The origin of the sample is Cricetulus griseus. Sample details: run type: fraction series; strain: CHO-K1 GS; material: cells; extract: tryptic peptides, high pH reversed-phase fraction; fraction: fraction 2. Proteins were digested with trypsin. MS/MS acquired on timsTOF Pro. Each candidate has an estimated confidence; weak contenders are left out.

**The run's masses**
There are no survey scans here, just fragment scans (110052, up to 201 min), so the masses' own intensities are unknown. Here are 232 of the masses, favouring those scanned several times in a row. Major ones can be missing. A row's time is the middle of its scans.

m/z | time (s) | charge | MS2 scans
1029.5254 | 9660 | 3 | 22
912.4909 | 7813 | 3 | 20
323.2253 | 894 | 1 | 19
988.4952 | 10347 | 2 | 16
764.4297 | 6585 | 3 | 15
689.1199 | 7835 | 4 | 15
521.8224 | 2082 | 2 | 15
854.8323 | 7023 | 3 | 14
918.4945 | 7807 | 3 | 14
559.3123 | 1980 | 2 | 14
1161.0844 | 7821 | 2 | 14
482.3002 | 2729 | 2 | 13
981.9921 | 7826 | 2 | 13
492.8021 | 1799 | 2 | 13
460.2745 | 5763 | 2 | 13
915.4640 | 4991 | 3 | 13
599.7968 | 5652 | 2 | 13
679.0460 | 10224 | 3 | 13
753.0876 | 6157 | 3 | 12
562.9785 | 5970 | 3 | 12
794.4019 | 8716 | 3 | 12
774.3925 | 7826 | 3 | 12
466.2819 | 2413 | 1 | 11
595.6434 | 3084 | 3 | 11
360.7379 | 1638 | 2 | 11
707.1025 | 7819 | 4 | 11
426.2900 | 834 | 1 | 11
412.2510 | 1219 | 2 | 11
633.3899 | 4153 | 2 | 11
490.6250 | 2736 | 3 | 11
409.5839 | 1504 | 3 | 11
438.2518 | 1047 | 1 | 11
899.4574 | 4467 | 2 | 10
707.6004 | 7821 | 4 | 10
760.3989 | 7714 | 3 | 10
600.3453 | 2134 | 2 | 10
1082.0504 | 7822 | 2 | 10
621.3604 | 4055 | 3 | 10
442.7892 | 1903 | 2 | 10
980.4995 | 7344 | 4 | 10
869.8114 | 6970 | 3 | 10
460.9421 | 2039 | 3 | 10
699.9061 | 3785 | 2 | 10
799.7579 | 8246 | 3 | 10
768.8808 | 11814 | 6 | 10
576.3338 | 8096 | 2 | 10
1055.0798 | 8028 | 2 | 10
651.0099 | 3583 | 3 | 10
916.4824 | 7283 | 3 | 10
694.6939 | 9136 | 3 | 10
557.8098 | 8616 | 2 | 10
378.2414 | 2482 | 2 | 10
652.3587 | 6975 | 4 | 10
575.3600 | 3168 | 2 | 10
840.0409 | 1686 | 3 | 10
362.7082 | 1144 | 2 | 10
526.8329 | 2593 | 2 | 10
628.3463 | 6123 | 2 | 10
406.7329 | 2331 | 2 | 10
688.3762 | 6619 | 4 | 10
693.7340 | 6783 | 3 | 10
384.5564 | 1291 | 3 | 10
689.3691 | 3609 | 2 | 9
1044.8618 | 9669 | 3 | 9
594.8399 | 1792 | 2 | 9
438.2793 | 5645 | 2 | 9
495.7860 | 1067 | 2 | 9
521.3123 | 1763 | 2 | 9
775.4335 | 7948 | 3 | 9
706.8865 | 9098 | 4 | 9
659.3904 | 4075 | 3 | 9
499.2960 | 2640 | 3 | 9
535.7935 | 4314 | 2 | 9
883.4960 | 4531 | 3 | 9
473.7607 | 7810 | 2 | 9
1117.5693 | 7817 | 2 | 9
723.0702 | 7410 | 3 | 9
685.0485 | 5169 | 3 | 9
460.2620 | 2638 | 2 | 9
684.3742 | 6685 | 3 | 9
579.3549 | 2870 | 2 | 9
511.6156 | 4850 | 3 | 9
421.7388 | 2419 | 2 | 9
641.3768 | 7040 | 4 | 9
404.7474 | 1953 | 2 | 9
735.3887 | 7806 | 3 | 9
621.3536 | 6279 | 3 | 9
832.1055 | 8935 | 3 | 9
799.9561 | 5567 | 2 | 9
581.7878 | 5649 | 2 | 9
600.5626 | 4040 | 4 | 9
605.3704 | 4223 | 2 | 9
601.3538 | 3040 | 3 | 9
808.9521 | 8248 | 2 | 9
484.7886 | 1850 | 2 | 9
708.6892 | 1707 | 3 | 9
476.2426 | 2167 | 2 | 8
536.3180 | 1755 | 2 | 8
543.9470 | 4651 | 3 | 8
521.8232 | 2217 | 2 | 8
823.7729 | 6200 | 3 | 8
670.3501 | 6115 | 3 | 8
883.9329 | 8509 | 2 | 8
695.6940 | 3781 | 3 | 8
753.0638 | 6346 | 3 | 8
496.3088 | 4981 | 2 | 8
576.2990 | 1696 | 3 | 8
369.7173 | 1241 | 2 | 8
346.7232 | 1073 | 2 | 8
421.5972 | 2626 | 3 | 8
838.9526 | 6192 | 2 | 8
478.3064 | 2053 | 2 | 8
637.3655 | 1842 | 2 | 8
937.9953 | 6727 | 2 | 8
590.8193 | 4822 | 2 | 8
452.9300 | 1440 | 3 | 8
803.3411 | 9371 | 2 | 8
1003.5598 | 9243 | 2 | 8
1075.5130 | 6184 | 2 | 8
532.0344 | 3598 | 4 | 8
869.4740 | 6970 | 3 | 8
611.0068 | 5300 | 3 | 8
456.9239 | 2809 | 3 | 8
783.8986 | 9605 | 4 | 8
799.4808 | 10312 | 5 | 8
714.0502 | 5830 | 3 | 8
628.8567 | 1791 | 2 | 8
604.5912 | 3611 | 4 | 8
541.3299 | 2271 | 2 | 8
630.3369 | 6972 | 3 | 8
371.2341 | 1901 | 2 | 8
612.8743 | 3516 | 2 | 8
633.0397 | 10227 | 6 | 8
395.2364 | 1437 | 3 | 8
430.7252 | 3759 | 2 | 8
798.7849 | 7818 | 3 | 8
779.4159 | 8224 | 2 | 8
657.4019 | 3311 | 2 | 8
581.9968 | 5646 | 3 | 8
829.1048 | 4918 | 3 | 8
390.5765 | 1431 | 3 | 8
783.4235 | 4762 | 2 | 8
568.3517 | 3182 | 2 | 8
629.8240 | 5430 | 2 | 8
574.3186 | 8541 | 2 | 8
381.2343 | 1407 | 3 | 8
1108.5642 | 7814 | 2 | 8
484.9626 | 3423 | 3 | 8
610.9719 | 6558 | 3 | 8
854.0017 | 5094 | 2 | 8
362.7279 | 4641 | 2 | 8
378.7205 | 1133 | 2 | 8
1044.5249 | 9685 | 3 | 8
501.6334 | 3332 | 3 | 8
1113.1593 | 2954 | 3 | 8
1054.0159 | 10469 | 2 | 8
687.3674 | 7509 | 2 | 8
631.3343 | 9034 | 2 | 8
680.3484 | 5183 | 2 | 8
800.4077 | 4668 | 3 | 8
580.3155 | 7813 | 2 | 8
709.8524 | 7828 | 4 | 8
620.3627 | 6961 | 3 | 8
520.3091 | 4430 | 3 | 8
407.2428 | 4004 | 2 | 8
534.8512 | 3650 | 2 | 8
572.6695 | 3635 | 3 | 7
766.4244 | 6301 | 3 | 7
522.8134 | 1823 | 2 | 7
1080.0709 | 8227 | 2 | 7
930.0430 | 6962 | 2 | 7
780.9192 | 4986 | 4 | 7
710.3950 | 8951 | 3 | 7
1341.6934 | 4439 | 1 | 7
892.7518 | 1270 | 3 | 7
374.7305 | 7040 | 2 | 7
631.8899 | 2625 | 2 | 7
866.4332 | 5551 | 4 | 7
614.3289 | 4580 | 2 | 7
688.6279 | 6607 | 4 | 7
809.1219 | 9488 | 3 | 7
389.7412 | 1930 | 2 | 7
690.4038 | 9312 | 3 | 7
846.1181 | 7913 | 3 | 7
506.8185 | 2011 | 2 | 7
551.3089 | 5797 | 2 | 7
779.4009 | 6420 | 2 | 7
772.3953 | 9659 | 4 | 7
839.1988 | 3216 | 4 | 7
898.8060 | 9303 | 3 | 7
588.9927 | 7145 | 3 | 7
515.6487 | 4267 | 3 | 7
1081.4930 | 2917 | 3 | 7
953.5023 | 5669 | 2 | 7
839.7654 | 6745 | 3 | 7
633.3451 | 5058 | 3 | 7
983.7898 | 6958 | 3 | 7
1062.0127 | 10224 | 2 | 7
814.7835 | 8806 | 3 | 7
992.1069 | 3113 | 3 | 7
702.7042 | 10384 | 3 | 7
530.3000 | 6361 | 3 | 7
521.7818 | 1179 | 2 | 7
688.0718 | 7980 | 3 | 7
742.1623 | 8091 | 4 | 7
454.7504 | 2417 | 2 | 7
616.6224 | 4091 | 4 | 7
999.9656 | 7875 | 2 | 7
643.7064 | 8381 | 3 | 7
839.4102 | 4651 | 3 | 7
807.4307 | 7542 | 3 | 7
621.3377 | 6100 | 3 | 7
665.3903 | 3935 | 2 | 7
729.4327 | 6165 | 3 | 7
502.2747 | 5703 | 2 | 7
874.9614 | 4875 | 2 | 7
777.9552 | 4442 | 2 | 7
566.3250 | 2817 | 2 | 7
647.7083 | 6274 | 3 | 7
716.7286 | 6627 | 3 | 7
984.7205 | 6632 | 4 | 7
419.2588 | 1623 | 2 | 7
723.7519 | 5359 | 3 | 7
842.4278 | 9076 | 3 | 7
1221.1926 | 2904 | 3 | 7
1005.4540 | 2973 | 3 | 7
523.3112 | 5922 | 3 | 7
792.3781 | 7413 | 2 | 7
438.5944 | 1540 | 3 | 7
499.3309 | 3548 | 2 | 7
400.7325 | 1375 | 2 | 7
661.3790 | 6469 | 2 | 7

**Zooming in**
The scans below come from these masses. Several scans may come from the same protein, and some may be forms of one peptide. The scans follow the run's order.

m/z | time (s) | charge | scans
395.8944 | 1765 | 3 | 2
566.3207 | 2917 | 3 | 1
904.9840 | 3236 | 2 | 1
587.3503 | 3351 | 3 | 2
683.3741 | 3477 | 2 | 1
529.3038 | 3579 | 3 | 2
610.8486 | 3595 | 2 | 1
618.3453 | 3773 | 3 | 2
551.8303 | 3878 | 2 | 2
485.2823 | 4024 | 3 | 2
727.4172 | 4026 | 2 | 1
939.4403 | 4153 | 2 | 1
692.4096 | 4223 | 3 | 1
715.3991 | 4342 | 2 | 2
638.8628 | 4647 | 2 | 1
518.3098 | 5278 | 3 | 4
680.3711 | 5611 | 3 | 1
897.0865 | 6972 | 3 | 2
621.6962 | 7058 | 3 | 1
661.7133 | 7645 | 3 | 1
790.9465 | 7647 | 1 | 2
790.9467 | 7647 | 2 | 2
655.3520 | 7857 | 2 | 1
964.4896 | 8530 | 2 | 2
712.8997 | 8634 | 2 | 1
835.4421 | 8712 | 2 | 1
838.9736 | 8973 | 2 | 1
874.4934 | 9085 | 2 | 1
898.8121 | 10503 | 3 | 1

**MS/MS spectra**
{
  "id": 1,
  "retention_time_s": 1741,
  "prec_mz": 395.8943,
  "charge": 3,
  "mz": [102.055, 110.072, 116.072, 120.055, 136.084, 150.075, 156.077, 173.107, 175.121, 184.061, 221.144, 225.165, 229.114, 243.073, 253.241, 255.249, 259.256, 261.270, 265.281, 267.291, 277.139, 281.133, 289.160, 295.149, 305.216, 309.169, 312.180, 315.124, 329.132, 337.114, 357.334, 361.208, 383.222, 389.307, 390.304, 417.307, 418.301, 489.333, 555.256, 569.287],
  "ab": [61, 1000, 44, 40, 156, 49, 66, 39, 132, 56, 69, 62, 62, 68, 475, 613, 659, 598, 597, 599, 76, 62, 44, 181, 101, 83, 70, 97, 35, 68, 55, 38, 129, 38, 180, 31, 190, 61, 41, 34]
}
Rank 1: (tmtpro)-IAEGGAAHR
Estimated confidence: 0.95
Other possibilities: none
Peaks accounted for:
102.06	imm. E
110.07	imm. H
175.12	y1
295.15	y2-NH3
305.22	tag ion
312.18	y2
383.22	y3
390.30	a1
418.30	b1
489.33	b2

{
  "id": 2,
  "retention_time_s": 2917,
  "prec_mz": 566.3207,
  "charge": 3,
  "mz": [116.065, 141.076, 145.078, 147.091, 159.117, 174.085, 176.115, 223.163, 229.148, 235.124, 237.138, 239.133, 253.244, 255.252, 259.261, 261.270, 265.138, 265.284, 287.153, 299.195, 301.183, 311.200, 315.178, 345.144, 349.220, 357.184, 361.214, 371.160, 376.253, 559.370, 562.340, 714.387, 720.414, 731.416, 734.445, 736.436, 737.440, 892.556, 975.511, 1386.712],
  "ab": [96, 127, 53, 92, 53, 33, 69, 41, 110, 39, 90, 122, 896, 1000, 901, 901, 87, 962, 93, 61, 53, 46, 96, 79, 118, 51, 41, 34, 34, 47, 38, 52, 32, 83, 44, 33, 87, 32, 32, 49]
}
Rank 1: (tmtpro)-AANEDGDIK(tmtpro)R
Estimated confidence: 0.60
Other possibilities: none
Peaks accounted for:
376.25	b1
892.56	y5

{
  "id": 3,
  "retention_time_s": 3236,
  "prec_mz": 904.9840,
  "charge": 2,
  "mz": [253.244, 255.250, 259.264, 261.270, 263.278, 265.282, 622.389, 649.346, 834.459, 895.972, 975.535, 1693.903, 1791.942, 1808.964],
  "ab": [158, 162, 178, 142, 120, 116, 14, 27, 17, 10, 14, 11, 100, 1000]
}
Rank 1: (tmtpro)-DTQPASAPDGK(tmtpro)N
Estimated confidence: 0.85
Other possibilities: none
Peaks accounted for:
622.39	y3
649.35	b3
834.46	y5
895.97	p-H2O++
1808.96	p

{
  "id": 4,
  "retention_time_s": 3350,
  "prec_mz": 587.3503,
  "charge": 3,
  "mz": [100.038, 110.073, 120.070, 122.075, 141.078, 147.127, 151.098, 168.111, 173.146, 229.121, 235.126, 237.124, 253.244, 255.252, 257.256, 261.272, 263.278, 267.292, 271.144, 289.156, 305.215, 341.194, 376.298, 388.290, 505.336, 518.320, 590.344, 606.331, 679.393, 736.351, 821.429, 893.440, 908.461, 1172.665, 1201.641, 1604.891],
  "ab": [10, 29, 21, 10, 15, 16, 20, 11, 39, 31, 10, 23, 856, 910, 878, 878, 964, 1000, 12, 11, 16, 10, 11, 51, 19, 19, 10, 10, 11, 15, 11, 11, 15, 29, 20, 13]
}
Rank 1: (tmtpro)-VNDK(tmtpro)DEK(tmtpro)
Estimated confidence: 0.60
Other possibilities: none
Peaks accounted for:
305.22	tag ion
518.32	b2

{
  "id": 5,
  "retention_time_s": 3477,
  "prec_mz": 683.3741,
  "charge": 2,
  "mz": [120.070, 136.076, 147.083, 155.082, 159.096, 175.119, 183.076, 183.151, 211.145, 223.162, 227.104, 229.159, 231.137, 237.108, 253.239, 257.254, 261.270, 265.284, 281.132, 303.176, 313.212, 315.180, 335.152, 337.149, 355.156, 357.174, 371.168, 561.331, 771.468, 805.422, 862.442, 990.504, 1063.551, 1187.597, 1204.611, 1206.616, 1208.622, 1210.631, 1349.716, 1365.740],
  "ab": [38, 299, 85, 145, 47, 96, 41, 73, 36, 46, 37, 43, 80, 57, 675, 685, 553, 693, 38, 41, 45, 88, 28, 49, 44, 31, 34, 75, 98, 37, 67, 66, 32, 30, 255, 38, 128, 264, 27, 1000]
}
Rank 1: none found

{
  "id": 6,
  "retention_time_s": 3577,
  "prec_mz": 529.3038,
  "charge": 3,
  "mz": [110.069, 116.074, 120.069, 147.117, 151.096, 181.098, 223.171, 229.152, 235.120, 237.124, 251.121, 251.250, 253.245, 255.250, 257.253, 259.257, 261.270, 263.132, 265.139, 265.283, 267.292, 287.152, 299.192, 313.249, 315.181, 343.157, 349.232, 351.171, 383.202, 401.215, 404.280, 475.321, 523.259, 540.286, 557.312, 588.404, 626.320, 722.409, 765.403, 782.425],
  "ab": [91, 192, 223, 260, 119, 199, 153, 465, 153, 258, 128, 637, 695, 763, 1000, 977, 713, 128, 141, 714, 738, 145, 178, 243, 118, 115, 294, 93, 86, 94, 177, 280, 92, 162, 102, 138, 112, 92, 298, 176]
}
Rank 1: (tmtpro)-VALSEPQPERR
Estimated confidence: 0.90
Other possibilities: none
Peaks accounted for:
383.20	y6-NH3++
404.28	b1
475.32	b2
540.29	y4-NH3
557.31	y4
588.40	b3
765.40	y6-NH3
782.43	y6

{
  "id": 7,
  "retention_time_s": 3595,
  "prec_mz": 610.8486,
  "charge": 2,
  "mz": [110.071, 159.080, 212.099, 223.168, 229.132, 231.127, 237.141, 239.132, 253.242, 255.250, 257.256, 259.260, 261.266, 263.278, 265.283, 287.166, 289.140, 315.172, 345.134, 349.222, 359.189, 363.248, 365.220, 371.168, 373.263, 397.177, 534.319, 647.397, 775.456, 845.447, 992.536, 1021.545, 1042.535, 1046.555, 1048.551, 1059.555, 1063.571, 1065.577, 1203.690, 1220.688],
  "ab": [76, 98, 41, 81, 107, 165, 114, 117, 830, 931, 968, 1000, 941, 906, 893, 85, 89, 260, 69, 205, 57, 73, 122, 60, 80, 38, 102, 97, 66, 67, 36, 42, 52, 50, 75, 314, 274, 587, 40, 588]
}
Rank 1: (tmtpro)-AGTLQVGDR
Estimated confidence: 0.90
Other possibilities: none
Peaks accounted for:
534.32	b3
647.40	b4
775.46	b5
845.45	y8
1220.69	p

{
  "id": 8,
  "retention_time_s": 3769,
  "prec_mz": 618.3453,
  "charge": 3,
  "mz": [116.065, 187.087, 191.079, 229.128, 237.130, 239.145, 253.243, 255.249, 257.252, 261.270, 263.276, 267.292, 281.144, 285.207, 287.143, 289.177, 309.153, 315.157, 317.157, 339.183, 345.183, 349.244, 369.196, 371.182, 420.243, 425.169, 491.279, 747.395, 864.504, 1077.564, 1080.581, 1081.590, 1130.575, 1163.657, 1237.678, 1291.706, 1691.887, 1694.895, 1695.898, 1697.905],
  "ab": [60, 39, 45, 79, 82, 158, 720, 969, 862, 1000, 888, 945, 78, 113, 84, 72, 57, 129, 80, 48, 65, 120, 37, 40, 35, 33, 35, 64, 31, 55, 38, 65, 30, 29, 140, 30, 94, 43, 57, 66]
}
Rank 1: (tmtpro)-DAAGAGLEC(cam)K(tmtpro)PR
Estimated confidence: 0.80
Other possibilities: none
Peaks accounted for:
420.24	b1
491.28	b2
747.40	b6
864.50	y4
1163.66	y7
1291.71	y9

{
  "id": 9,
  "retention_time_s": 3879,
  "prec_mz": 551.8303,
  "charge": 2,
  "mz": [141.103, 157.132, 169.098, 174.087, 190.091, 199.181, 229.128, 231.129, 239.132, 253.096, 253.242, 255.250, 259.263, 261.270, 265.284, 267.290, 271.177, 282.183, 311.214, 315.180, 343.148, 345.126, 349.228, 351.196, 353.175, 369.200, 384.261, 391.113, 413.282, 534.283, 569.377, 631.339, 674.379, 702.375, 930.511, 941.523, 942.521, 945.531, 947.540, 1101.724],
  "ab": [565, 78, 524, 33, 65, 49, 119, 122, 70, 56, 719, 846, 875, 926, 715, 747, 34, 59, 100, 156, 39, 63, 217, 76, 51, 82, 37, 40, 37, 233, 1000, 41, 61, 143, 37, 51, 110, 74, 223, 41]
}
Rank 1: (tmtpro)-GGDPALIR
Estimated confidence: 0.90
Other possibilities: none
Peaks accounted for:
271.18	y2-NH3
384.26	y3-NH3
534.28	b3
569.38	y5
631.34	b4
674.38	a5
702.38	b5

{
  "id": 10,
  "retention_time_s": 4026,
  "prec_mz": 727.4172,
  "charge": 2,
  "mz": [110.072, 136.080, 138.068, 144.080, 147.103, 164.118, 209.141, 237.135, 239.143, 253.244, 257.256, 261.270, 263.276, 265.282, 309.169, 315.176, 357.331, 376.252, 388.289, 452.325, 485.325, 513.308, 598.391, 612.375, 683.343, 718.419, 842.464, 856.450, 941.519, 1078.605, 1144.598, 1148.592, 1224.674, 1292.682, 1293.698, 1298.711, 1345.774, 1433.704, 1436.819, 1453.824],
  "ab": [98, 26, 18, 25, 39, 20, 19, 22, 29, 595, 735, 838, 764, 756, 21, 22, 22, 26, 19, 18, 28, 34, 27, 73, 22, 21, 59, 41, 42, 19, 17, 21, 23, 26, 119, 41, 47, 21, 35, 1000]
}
Rank 1: (tmtpro)-AHVDEFK(tmtpro)
Estimated confidence: 0.90
Other possibilities: none
Peaks accounted for:
110.07	imm. H
376.25	b1
485.33	a2
513.31	b2
598.39	y2
612.38	b3
718.42	p-H2O++
842.46	y4
856.45	b5
941.52	y5
1078.61	y6
1453.82	p

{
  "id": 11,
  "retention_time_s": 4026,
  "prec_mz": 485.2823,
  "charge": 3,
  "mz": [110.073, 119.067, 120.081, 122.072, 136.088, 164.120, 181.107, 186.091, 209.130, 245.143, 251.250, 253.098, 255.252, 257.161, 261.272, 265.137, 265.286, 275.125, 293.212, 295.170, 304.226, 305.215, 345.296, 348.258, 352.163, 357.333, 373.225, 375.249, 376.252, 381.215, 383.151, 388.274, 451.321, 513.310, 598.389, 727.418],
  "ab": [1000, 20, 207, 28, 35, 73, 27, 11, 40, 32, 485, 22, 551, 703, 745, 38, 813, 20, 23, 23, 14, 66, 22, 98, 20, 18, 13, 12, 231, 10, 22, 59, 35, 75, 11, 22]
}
Same neutral mass as scan 10, at another charge and at about the same time. Shared peaks include that scan's b1, b2 and y2.
Rank 1: (tmtpro)-AHVDEFK(tmtpro)
Estimated confidence: 0.98
Other possibilities: none
Peaks accounted for:
110.07	imm. H
120.08	imm. F
257.16	b2++
305.22	tag ion
348.26	a1
352.16	internal HVD
376.25	b1
451.32	y1
513.31	b2
598.39	y2
727.42	p++

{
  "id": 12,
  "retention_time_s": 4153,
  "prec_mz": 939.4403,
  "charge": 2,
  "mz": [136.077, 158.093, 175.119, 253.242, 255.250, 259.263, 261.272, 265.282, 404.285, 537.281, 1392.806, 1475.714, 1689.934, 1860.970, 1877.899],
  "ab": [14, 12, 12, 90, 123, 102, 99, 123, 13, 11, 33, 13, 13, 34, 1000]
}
Rank 1: (tmtpro)-LVSC(cam)SNC(cam)TDYQAR
Estimated confidence: 0.60
Other possibilities: none
Peaks accounted for:
136.08	imm. Y
158.09	y1-NH3
175.12	y1
537.28	y4

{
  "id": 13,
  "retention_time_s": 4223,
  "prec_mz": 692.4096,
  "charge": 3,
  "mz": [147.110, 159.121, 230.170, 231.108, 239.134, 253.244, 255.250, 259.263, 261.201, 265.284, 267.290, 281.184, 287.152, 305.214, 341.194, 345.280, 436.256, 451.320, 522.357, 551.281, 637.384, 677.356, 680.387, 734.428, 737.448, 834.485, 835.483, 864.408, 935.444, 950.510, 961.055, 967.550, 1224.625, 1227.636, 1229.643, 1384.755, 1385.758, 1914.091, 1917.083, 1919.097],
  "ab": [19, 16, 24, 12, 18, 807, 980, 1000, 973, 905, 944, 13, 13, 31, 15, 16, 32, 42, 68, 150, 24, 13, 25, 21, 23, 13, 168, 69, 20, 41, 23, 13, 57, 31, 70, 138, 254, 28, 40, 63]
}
Rank 1: (tmtpro)-K(tmtpro)LEETEGASAK(tmtpro)
Estimated confidence: 0.90
Other possibilities: none
Peaks accounted for:
305.21	tag ion
451.32	y1
522.36	y2
737.45	y5
950.51	y7-NH3
967.55	y7
Another precursor seems to contribute: (tmtpro)-MDPTDAK(tmtpro) (2+), giving b2 551.28, y3 637.38, y5 835.48, b5 864.41, b6 935.44

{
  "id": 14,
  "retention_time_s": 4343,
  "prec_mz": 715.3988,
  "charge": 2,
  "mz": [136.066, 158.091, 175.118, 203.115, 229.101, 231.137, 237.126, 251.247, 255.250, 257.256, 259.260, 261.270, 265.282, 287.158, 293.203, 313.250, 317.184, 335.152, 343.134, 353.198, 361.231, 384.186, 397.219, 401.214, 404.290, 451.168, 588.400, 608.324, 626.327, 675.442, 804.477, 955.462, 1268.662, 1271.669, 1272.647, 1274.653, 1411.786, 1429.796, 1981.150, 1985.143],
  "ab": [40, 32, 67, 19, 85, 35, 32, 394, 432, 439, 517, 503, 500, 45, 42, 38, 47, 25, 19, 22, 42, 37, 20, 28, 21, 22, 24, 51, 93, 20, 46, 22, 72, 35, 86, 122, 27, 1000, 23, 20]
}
Against scan 6, this peptide measures about 156.11 Da lighter. Recurring here: that scan's b1 and b3. Shifted by that mass: that scan's y4 to 401.21 (y3 here), y6 to 626.33 (y5 here).
Rank 1: (tmtpro)-VALSEPQPER
Estimated confidence: 0.90
Other possibilities: none
Peaks accounted for:
158.09	y1-NH3
175.12	y1
384.19	y3-NH3
401.21	y3
404.29	b1
588.40	b3
608.32	y5-H2O
626.33	y5
675.44	b4
804.48	b5
1429.80	p

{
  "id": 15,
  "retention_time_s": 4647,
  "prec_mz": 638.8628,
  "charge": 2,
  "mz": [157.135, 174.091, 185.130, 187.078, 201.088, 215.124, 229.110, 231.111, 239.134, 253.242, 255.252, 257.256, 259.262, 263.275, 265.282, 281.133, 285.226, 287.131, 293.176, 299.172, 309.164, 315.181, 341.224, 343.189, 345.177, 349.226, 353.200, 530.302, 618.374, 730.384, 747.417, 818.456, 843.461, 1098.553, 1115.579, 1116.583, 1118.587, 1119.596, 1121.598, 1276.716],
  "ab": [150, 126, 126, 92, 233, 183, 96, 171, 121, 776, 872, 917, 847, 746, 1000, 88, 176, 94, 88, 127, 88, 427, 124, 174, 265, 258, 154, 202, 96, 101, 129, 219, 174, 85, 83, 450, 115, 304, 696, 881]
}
Rank 1: (tmtpro)-ELAEAVAGGR
Estimated confidence: 0.90
Other possibilities: none
Peaks accounted for:
530.30	y6
618.37	b3
730.38	y8
747.42	b4
818.46	b5
843.46	y9
1276.72	p

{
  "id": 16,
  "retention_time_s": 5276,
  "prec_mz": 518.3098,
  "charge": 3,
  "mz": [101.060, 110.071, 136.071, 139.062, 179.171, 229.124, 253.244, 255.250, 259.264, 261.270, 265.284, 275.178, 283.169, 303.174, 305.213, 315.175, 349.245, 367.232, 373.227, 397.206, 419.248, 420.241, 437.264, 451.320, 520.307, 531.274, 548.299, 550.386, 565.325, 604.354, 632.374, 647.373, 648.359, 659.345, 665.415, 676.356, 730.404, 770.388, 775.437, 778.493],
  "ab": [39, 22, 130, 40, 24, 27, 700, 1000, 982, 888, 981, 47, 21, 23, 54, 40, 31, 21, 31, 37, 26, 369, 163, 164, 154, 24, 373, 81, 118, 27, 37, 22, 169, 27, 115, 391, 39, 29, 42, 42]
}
Rank 1: (tmtpro)-DQQVLDVK(tmtpro)
Estimated confidence: 0.99
Other possibilities: none
Peaks accounted for:
305.21	tag ion
420.24	b1
451.32	y1
520.31	a2
531.27	b2-NH3
548.30	b2
550.39	y2
648.36	a3
665.42	y3
676.36	b3
778.49	y4

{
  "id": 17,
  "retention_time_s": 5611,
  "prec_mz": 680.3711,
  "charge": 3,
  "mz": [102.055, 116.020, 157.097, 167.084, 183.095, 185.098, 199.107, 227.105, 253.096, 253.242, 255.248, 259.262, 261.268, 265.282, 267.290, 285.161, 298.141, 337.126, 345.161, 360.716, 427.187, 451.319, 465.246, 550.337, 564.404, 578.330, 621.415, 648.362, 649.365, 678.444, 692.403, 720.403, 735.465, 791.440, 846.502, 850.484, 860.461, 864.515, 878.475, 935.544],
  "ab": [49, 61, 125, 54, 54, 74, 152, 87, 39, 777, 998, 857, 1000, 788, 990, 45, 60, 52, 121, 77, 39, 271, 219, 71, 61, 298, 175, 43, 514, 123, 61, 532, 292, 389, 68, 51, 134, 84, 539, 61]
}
Rank 1: (tmtpro)-C(cam)LAAASPEAEGGGLK(tmtpro)
Estimated confidence: 0.99
Other possibilities: none
Peaks accounted for:
102.06	imm. E
298.14	internal PEA
451.32	y1
465.25	b1
550.34	a2
564.40	y2
578.33	b2
621.42	y3
649.37	b3
678.44	y4
692.40	a4
720.40	b4
735.47	y5
791.44	b5
846.50	y6-H2O
860.46	b6-H2O
864.52	y6
878.48	b6
935.54	y7

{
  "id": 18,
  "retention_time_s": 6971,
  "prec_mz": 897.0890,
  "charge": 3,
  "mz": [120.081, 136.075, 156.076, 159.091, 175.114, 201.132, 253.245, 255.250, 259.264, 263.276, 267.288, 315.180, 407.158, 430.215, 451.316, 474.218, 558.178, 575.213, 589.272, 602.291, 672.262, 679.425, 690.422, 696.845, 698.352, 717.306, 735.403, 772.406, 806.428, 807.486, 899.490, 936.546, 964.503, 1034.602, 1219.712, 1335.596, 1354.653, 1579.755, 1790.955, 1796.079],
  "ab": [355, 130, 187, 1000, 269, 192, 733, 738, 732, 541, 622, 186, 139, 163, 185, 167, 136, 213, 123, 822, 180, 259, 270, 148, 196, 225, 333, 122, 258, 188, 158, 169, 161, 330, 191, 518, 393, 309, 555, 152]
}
Rank 1: (tmtpro)-TNSQASAENFPFC(cam)TIDPNESR
Estimated confidence: 0.90
Other possibilities: none
Peaks accounted for:
120.08	imm. F
602.29	y5
717.31	y6
735.40	b4
806.43	b5
964.50	b7
1335.60	y11
1354.65	b10

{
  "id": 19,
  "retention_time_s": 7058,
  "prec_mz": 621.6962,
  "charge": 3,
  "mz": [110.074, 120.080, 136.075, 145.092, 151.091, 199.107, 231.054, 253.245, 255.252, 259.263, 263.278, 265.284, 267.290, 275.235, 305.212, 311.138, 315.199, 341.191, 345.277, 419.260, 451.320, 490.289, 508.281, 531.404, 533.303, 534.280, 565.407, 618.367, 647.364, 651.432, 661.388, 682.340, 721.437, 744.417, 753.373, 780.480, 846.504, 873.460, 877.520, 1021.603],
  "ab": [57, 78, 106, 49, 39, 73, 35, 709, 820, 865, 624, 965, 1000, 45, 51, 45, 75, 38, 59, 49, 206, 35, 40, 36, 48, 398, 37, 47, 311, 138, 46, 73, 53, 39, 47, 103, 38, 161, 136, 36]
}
Rank 1: (tmtpro)-NDIPEIPESIK(tmtpro)
Estimated confidence: 0.99
Other possibilities: none
Peaks accounted for:
305.21	tag ion
419.26	b1
451.32	y1
534.28	b2
647.36	b3
651.43	y3
744.42	b4
780.48	y4
873.46	b5
877.52	y5

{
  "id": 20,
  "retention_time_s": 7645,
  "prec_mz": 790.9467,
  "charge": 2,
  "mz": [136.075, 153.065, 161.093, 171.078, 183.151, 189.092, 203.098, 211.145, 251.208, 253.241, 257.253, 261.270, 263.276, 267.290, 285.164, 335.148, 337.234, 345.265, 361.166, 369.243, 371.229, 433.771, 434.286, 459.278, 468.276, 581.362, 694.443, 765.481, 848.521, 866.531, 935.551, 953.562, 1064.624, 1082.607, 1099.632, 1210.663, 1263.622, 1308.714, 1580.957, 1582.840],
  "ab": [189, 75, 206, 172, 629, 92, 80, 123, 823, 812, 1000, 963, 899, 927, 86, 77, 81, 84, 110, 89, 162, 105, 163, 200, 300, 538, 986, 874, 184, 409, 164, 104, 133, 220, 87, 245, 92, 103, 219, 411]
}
Rank 1: (tmtpro)-YLIATSEQPIAA
Estimated confidence: 0.99
Other possibilities: none
Peaks accounted for:
136.08	imm. Y
161.09	y2
371.23	y4
468.28	b1
581.36	b2
694.44	b3
765.48	b4
848.52	b5-H2O
866.53	b5
935.55	b6-H2O
953.56	b6
1082.61	b7
1210.66	b8

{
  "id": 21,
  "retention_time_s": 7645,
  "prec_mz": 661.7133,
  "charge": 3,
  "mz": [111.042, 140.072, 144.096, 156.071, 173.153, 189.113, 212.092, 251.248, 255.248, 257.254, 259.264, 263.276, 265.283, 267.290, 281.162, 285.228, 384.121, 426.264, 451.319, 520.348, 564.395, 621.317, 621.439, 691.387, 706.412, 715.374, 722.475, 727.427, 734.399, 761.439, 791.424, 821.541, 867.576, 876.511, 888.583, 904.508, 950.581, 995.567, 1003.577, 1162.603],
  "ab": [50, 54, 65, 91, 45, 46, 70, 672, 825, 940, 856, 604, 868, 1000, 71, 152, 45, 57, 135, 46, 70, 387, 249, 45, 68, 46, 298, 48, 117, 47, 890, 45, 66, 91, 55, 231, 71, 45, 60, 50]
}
Rank 1: (tmtpro)-DGSGLGLEEVTGLK(tmtpro)
Estimated confidence: 0.99
Other possibilities: none
Peaks accounted for:
451.32	y1
564.40	y2
621.32	b4
722.48	y4
734.40	b5
791.42	b6
821.54	y5
876.51	a7
904.51	b7
950.58	y6
1162.60	b9

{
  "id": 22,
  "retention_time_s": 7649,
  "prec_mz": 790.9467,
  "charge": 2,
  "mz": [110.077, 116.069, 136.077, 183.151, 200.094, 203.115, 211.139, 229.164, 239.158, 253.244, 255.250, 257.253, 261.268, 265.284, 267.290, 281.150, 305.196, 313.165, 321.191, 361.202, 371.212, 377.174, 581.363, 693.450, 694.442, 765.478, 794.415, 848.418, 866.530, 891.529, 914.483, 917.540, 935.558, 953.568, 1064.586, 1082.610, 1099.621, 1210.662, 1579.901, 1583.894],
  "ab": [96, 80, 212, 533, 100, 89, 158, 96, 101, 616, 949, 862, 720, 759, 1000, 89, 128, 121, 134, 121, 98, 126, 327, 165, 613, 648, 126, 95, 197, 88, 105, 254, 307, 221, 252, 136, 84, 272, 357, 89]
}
The same precursor as scan 20 and at about the same time. Shared peaks include scan 20's b2, b3, b4, b5, b6, b7 and b8.
Rank 1: (tmtpro)-YLIATSEQPIAA
Estimated confidence: 0.99
Other possibilities: none
Peaks accounted for:
136.08	imm. Y
581.36	b2
694.44	b3
765.48	b4
866.53	b5
935.56	b6-H2O
953.57	b6
1064.59	b7-H2O
1082.61	b7
1210.66	b8

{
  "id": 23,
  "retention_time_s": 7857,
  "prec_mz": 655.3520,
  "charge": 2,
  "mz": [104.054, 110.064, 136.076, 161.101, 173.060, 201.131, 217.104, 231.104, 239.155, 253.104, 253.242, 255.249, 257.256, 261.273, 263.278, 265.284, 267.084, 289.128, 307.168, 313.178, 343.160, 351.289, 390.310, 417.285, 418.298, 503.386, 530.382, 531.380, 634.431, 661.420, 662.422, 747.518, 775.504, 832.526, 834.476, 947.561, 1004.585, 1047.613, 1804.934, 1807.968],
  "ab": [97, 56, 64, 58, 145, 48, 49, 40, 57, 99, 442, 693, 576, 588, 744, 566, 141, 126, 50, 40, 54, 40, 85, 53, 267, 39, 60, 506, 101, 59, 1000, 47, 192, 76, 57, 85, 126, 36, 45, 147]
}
Rank 1: (tmtpro)-IIMIGDGATD
Estimated confidence: 0.99
Other possibilities: none
Peaks accounted for:
104.05	imm. M
343.16	internal IGDG
390.31	a1
418.30	b1
503.39	a2
531.38	b2
634.43	a3
662.42	b3
775.50	b4
832.53	b5
947.56	b6
1004.59	b7

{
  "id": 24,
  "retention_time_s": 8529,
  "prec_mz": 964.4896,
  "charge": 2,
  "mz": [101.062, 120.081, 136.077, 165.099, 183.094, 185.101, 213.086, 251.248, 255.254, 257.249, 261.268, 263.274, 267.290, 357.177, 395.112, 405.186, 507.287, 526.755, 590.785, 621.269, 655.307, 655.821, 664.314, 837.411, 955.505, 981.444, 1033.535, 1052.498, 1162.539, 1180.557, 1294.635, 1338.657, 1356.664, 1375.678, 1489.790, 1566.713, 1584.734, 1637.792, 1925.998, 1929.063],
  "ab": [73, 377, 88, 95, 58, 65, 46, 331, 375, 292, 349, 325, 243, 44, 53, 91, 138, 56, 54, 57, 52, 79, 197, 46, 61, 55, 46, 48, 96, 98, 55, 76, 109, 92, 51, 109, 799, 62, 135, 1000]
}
Rank 1: (tmtpro)-AMSQDGASQFQEVIL
Estimated confidence: 0.85
Other possibilities: none
Peaks accounted for:
120.08	imm. F
357.18	internal QEV
507.29	b2
837.41	b5
1052.50	b8
1162.54	b9-H2O
1180.56	b9
1566.71	b12-H2O
1584.73	b12

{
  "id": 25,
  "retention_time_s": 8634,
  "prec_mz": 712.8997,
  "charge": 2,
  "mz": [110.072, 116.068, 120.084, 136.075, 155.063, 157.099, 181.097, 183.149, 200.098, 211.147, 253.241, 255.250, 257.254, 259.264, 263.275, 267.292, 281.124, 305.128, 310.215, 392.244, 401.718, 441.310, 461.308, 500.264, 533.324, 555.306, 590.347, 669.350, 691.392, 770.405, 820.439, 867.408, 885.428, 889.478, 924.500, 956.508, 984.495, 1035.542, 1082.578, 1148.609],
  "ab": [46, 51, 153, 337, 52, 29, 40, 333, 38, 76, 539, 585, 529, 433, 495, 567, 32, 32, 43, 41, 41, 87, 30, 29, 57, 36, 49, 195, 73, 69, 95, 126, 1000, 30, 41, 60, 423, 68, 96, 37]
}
Rank 1: (tmtpro)-SYNTDVPLVL
Estimated confidence: 0.99
Other possibilities: none
Peaks accounted for:
136.08	imm. Y
310.22	internal VPL
392.24	b1
441.31	y4
555.31	b2
669.35	b3
770.41	b4
867.41	b5-H2O
885.43	b5
984.50	b6

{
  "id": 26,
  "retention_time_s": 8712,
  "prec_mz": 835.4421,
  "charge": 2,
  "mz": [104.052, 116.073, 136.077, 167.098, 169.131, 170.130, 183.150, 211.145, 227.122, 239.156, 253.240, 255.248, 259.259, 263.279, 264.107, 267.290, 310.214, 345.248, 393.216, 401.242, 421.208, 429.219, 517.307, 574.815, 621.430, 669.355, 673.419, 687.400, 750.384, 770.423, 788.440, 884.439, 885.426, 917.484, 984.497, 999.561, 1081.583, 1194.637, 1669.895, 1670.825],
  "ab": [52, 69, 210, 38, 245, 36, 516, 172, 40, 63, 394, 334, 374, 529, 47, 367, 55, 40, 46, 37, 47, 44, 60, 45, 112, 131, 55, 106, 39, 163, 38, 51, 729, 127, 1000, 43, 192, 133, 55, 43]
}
Rank 1: (tmtpro)-SYNTDVPLVLMN
Estimated confidence: 0.30
Other possibilities: none
Peaks accounted for:
104.05	imm. M
136.08	imm. Y
310.21	internal VPL
669.36	b3
885.43	b5
984.50	b6
1194.64	b8

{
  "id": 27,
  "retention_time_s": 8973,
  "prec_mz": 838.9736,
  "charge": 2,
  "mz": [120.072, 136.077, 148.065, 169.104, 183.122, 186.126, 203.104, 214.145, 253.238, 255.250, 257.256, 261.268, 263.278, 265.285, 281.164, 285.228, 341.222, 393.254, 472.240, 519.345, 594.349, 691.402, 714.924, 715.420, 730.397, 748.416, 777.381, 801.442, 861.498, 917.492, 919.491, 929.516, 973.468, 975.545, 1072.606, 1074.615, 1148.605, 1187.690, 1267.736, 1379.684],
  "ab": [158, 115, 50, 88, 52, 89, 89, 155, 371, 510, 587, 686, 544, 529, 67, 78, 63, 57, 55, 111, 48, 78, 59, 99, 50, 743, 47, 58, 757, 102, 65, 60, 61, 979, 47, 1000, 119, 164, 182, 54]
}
Rank 1: (tmtpro)-TLDGGLNVIQLET
Estimated confidence: 0.99
Other possibilities: none
Peaks accounted for:
472.24	y4-H2O
519.35	b2
691.40	b4
730.40	b5-H2O
748.42	b5
861.50	b6
929.52	y8
975.55	b7
1074.62	b8
1187.69	b9

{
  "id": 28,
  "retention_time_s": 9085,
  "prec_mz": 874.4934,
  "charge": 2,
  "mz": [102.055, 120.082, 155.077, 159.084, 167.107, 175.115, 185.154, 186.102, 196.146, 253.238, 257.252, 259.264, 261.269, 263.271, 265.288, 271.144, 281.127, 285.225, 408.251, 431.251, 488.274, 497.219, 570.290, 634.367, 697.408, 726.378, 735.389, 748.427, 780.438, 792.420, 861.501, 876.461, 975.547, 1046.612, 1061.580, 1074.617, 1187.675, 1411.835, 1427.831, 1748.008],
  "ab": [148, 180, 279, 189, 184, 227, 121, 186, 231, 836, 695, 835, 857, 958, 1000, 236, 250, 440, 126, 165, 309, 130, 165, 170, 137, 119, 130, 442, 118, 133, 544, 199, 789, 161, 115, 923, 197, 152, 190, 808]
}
Compared with scan 27, this peptide measures about 71.04 Da heavier. Shared peaks include that scan's b5, b6, b7, b8 and b9.
Rank 1: (tmtpro)-TLDGGLNVIQLETA
Estimated confidence: 0.65
Other possibilities: none
Peaks accounted for:
102.06	imm. E
634.37	b3
748.43	b5
861.50	b6
975.55	b7
1046.61	a8
1074.62	b8
1187.68	b9
1411.84	b11-NH3

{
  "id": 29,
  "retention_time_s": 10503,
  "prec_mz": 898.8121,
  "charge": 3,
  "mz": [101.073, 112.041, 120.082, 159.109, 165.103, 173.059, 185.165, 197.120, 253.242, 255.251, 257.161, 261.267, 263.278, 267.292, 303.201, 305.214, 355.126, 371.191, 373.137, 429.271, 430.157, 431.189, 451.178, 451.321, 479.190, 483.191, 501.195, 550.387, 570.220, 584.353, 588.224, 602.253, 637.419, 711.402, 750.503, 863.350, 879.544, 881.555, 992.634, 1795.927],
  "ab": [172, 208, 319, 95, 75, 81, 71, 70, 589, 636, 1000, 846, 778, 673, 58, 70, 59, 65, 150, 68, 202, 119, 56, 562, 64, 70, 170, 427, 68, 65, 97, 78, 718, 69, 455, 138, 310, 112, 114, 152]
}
Rank 1: (ac)-SQDGASQFQEVILQELELSVK(tmtpro)
Estimated confidence: 0.99
Other possibilities: none
Peaks accounted for:
120.08	imm. F
305.21	tag ion
355.13	b3-H2O
371.19	internal LQE
373.14	b3
430.16	b4
451.32	y1
501.20	b5
550.39	y2
570.22	b6-H2O
588.22	b6
637.42	y3
750.50	y4
863.35	b8
879.54	y5
992.63	y6

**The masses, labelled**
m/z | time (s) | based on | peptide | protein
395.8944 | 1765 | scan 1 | (tmtpro)-IAEGGAAHR | Scrib
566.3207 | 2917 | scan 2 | (tmtpro)-AANEDGDIK(tmtpro)R (uncertain) | Uba2, if the peptide is right
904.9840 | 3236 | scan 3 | (tmtpro)-DTQPASAPDGK(tmtpro)N | Rbm28
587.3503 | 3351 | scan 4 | (tmtpro)-VNDK(tmtpro)DEK(tmtpro) (uncertain) | Srrt, if the peptide is right
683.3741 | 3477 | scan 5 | unlabelled | -
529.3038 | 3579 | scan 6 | (tmtpro)-VALSEPQPERR | Srrt
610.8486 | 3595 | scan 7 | (tmtpro)-AGTLQVGDR | Scrib
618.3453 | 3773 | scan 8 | (tmtpro)-DAAGAGLEC(cam)K(tmtpro)PR (uncertain) | Srrt, if the peptide is right
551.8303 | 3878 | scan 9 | (tmtpro)-GGDPALIR | SARS1
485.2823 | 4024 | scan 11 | (tmtpro)-AHVDEFK(tmtpro) | UGP2
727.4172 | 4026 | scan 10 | (tmtpro)-AHVDEFK(tmtpro) | UGP2
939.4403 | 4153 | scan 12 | (tmtpro)-LVSC(cam)SNC(cam)TDYQAR (uncertain) | SARS1, if the peptide is right
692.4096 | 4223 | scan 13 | (tmtpro)-K(tmtpro)LEETEGASAK(tmtpro) | Uba2
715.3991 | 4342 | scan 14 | (tmtpro)-VALSEPQPER | Srrt
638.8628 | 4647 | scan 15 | (tmtpro)-ELAEAVAGGR | Uba2
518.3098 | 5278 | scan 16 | (tmtpro)-DQQVLDVK(tmtpro) | Uba2
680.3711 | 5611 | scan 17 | (tmtpro)-C(cam)LAAASPEAEGGGLK(tmtpro) | Rbm28
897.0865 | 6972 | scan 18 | (tmtpro)-TNSQASAENFPFC(cam)TIDPNESR | Ola1
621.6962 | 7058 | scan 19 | (tmtpro)-NDIPEIPESIK(tmtpro) | Scrib
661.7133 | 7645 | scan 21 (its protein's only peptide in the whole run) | (tmtpro)-DGSGLGLEEVTGLK(tmtpro) | Spata5 (rests on one peptide)
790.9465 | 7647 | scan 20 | (tmtpro)-YLIATSEQPIAA | SARS1
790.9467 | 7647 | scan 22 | (tmtpro)-YLIATSEQPIAA | SARS1
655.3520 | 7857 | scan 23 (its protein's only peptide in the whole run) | (tmtpro)-IIMIGDGATD | Phosphoserine phosphatase (G3I2M2) (rests on one peptide)
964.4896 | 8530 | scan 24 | (tmtpro)-AMSQDGASQFQEVIL | UGP2
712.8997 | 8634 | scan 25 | (tmtpro)-SYNTDVPLVL | UGP2
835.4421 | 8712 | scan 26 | (tmtpro)-SYNTDVPLVLMN (only a guess) | UGP2, if the peptide is right
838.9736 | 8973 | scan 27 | (tmtpro)-TLDGGLNVIQLET | UGP2
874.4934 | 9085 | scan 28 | (tmtpro)-TLDGGLNVIQLETA (uncertain) | UGP2, if the peptide is right
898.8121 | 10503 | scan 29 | (ac)-SQDGASQFQEVILQELELSVK(tmtpro) | UGP2

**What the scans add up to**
- Scans 1, 7 and 19: 3 peptides of Protein scribble homolog (Scrib, A0A9J7FGR0). These scans cover residues 92-102 and 882-899 of its 1663 residues.
- Scans 3 and 17: 2 peptides of RNA-binding protein 28 (Rbm28, A0A3L7IIC6). These scans cover residues 197-208 and 413-427 of its 779 residues.
- Scans 6 and 14: 2 peptides of Serrate RNA effector molecule homolog (Srrt, A0A8C2QCB9). These scans cover residues 451-461 of its 879 residues. Scans 4 and 8 may belong here too.
- Scans 9, 20 and 22: 2 peptides of Serine--tRNA ligase, cytoplasmic (SARS1, P26636). These scans cover residues 13-20 and 267-278 of its 512 residues. Scan 12 may belong here too.
- Scans 10, 11, 24, 25, 27 and 29: 5 peptides of UTP--glucose-1-phosphate uridylyltransferase (UGP2, O35156). These scans cover residues 11-33, 152-161, 313-319 and 358-370 of its 508 residues. Scans 26 and 28 may belong here too.
- Scans 13, 15 and 16: 3 peptides of SUMO-activating enzyme subunit 2 (Uba2, A0A8C2QCQ7). These scans cover residues 10-19, 308-315 and 612-622 of its 639 residues. Scan 2 may belong here too.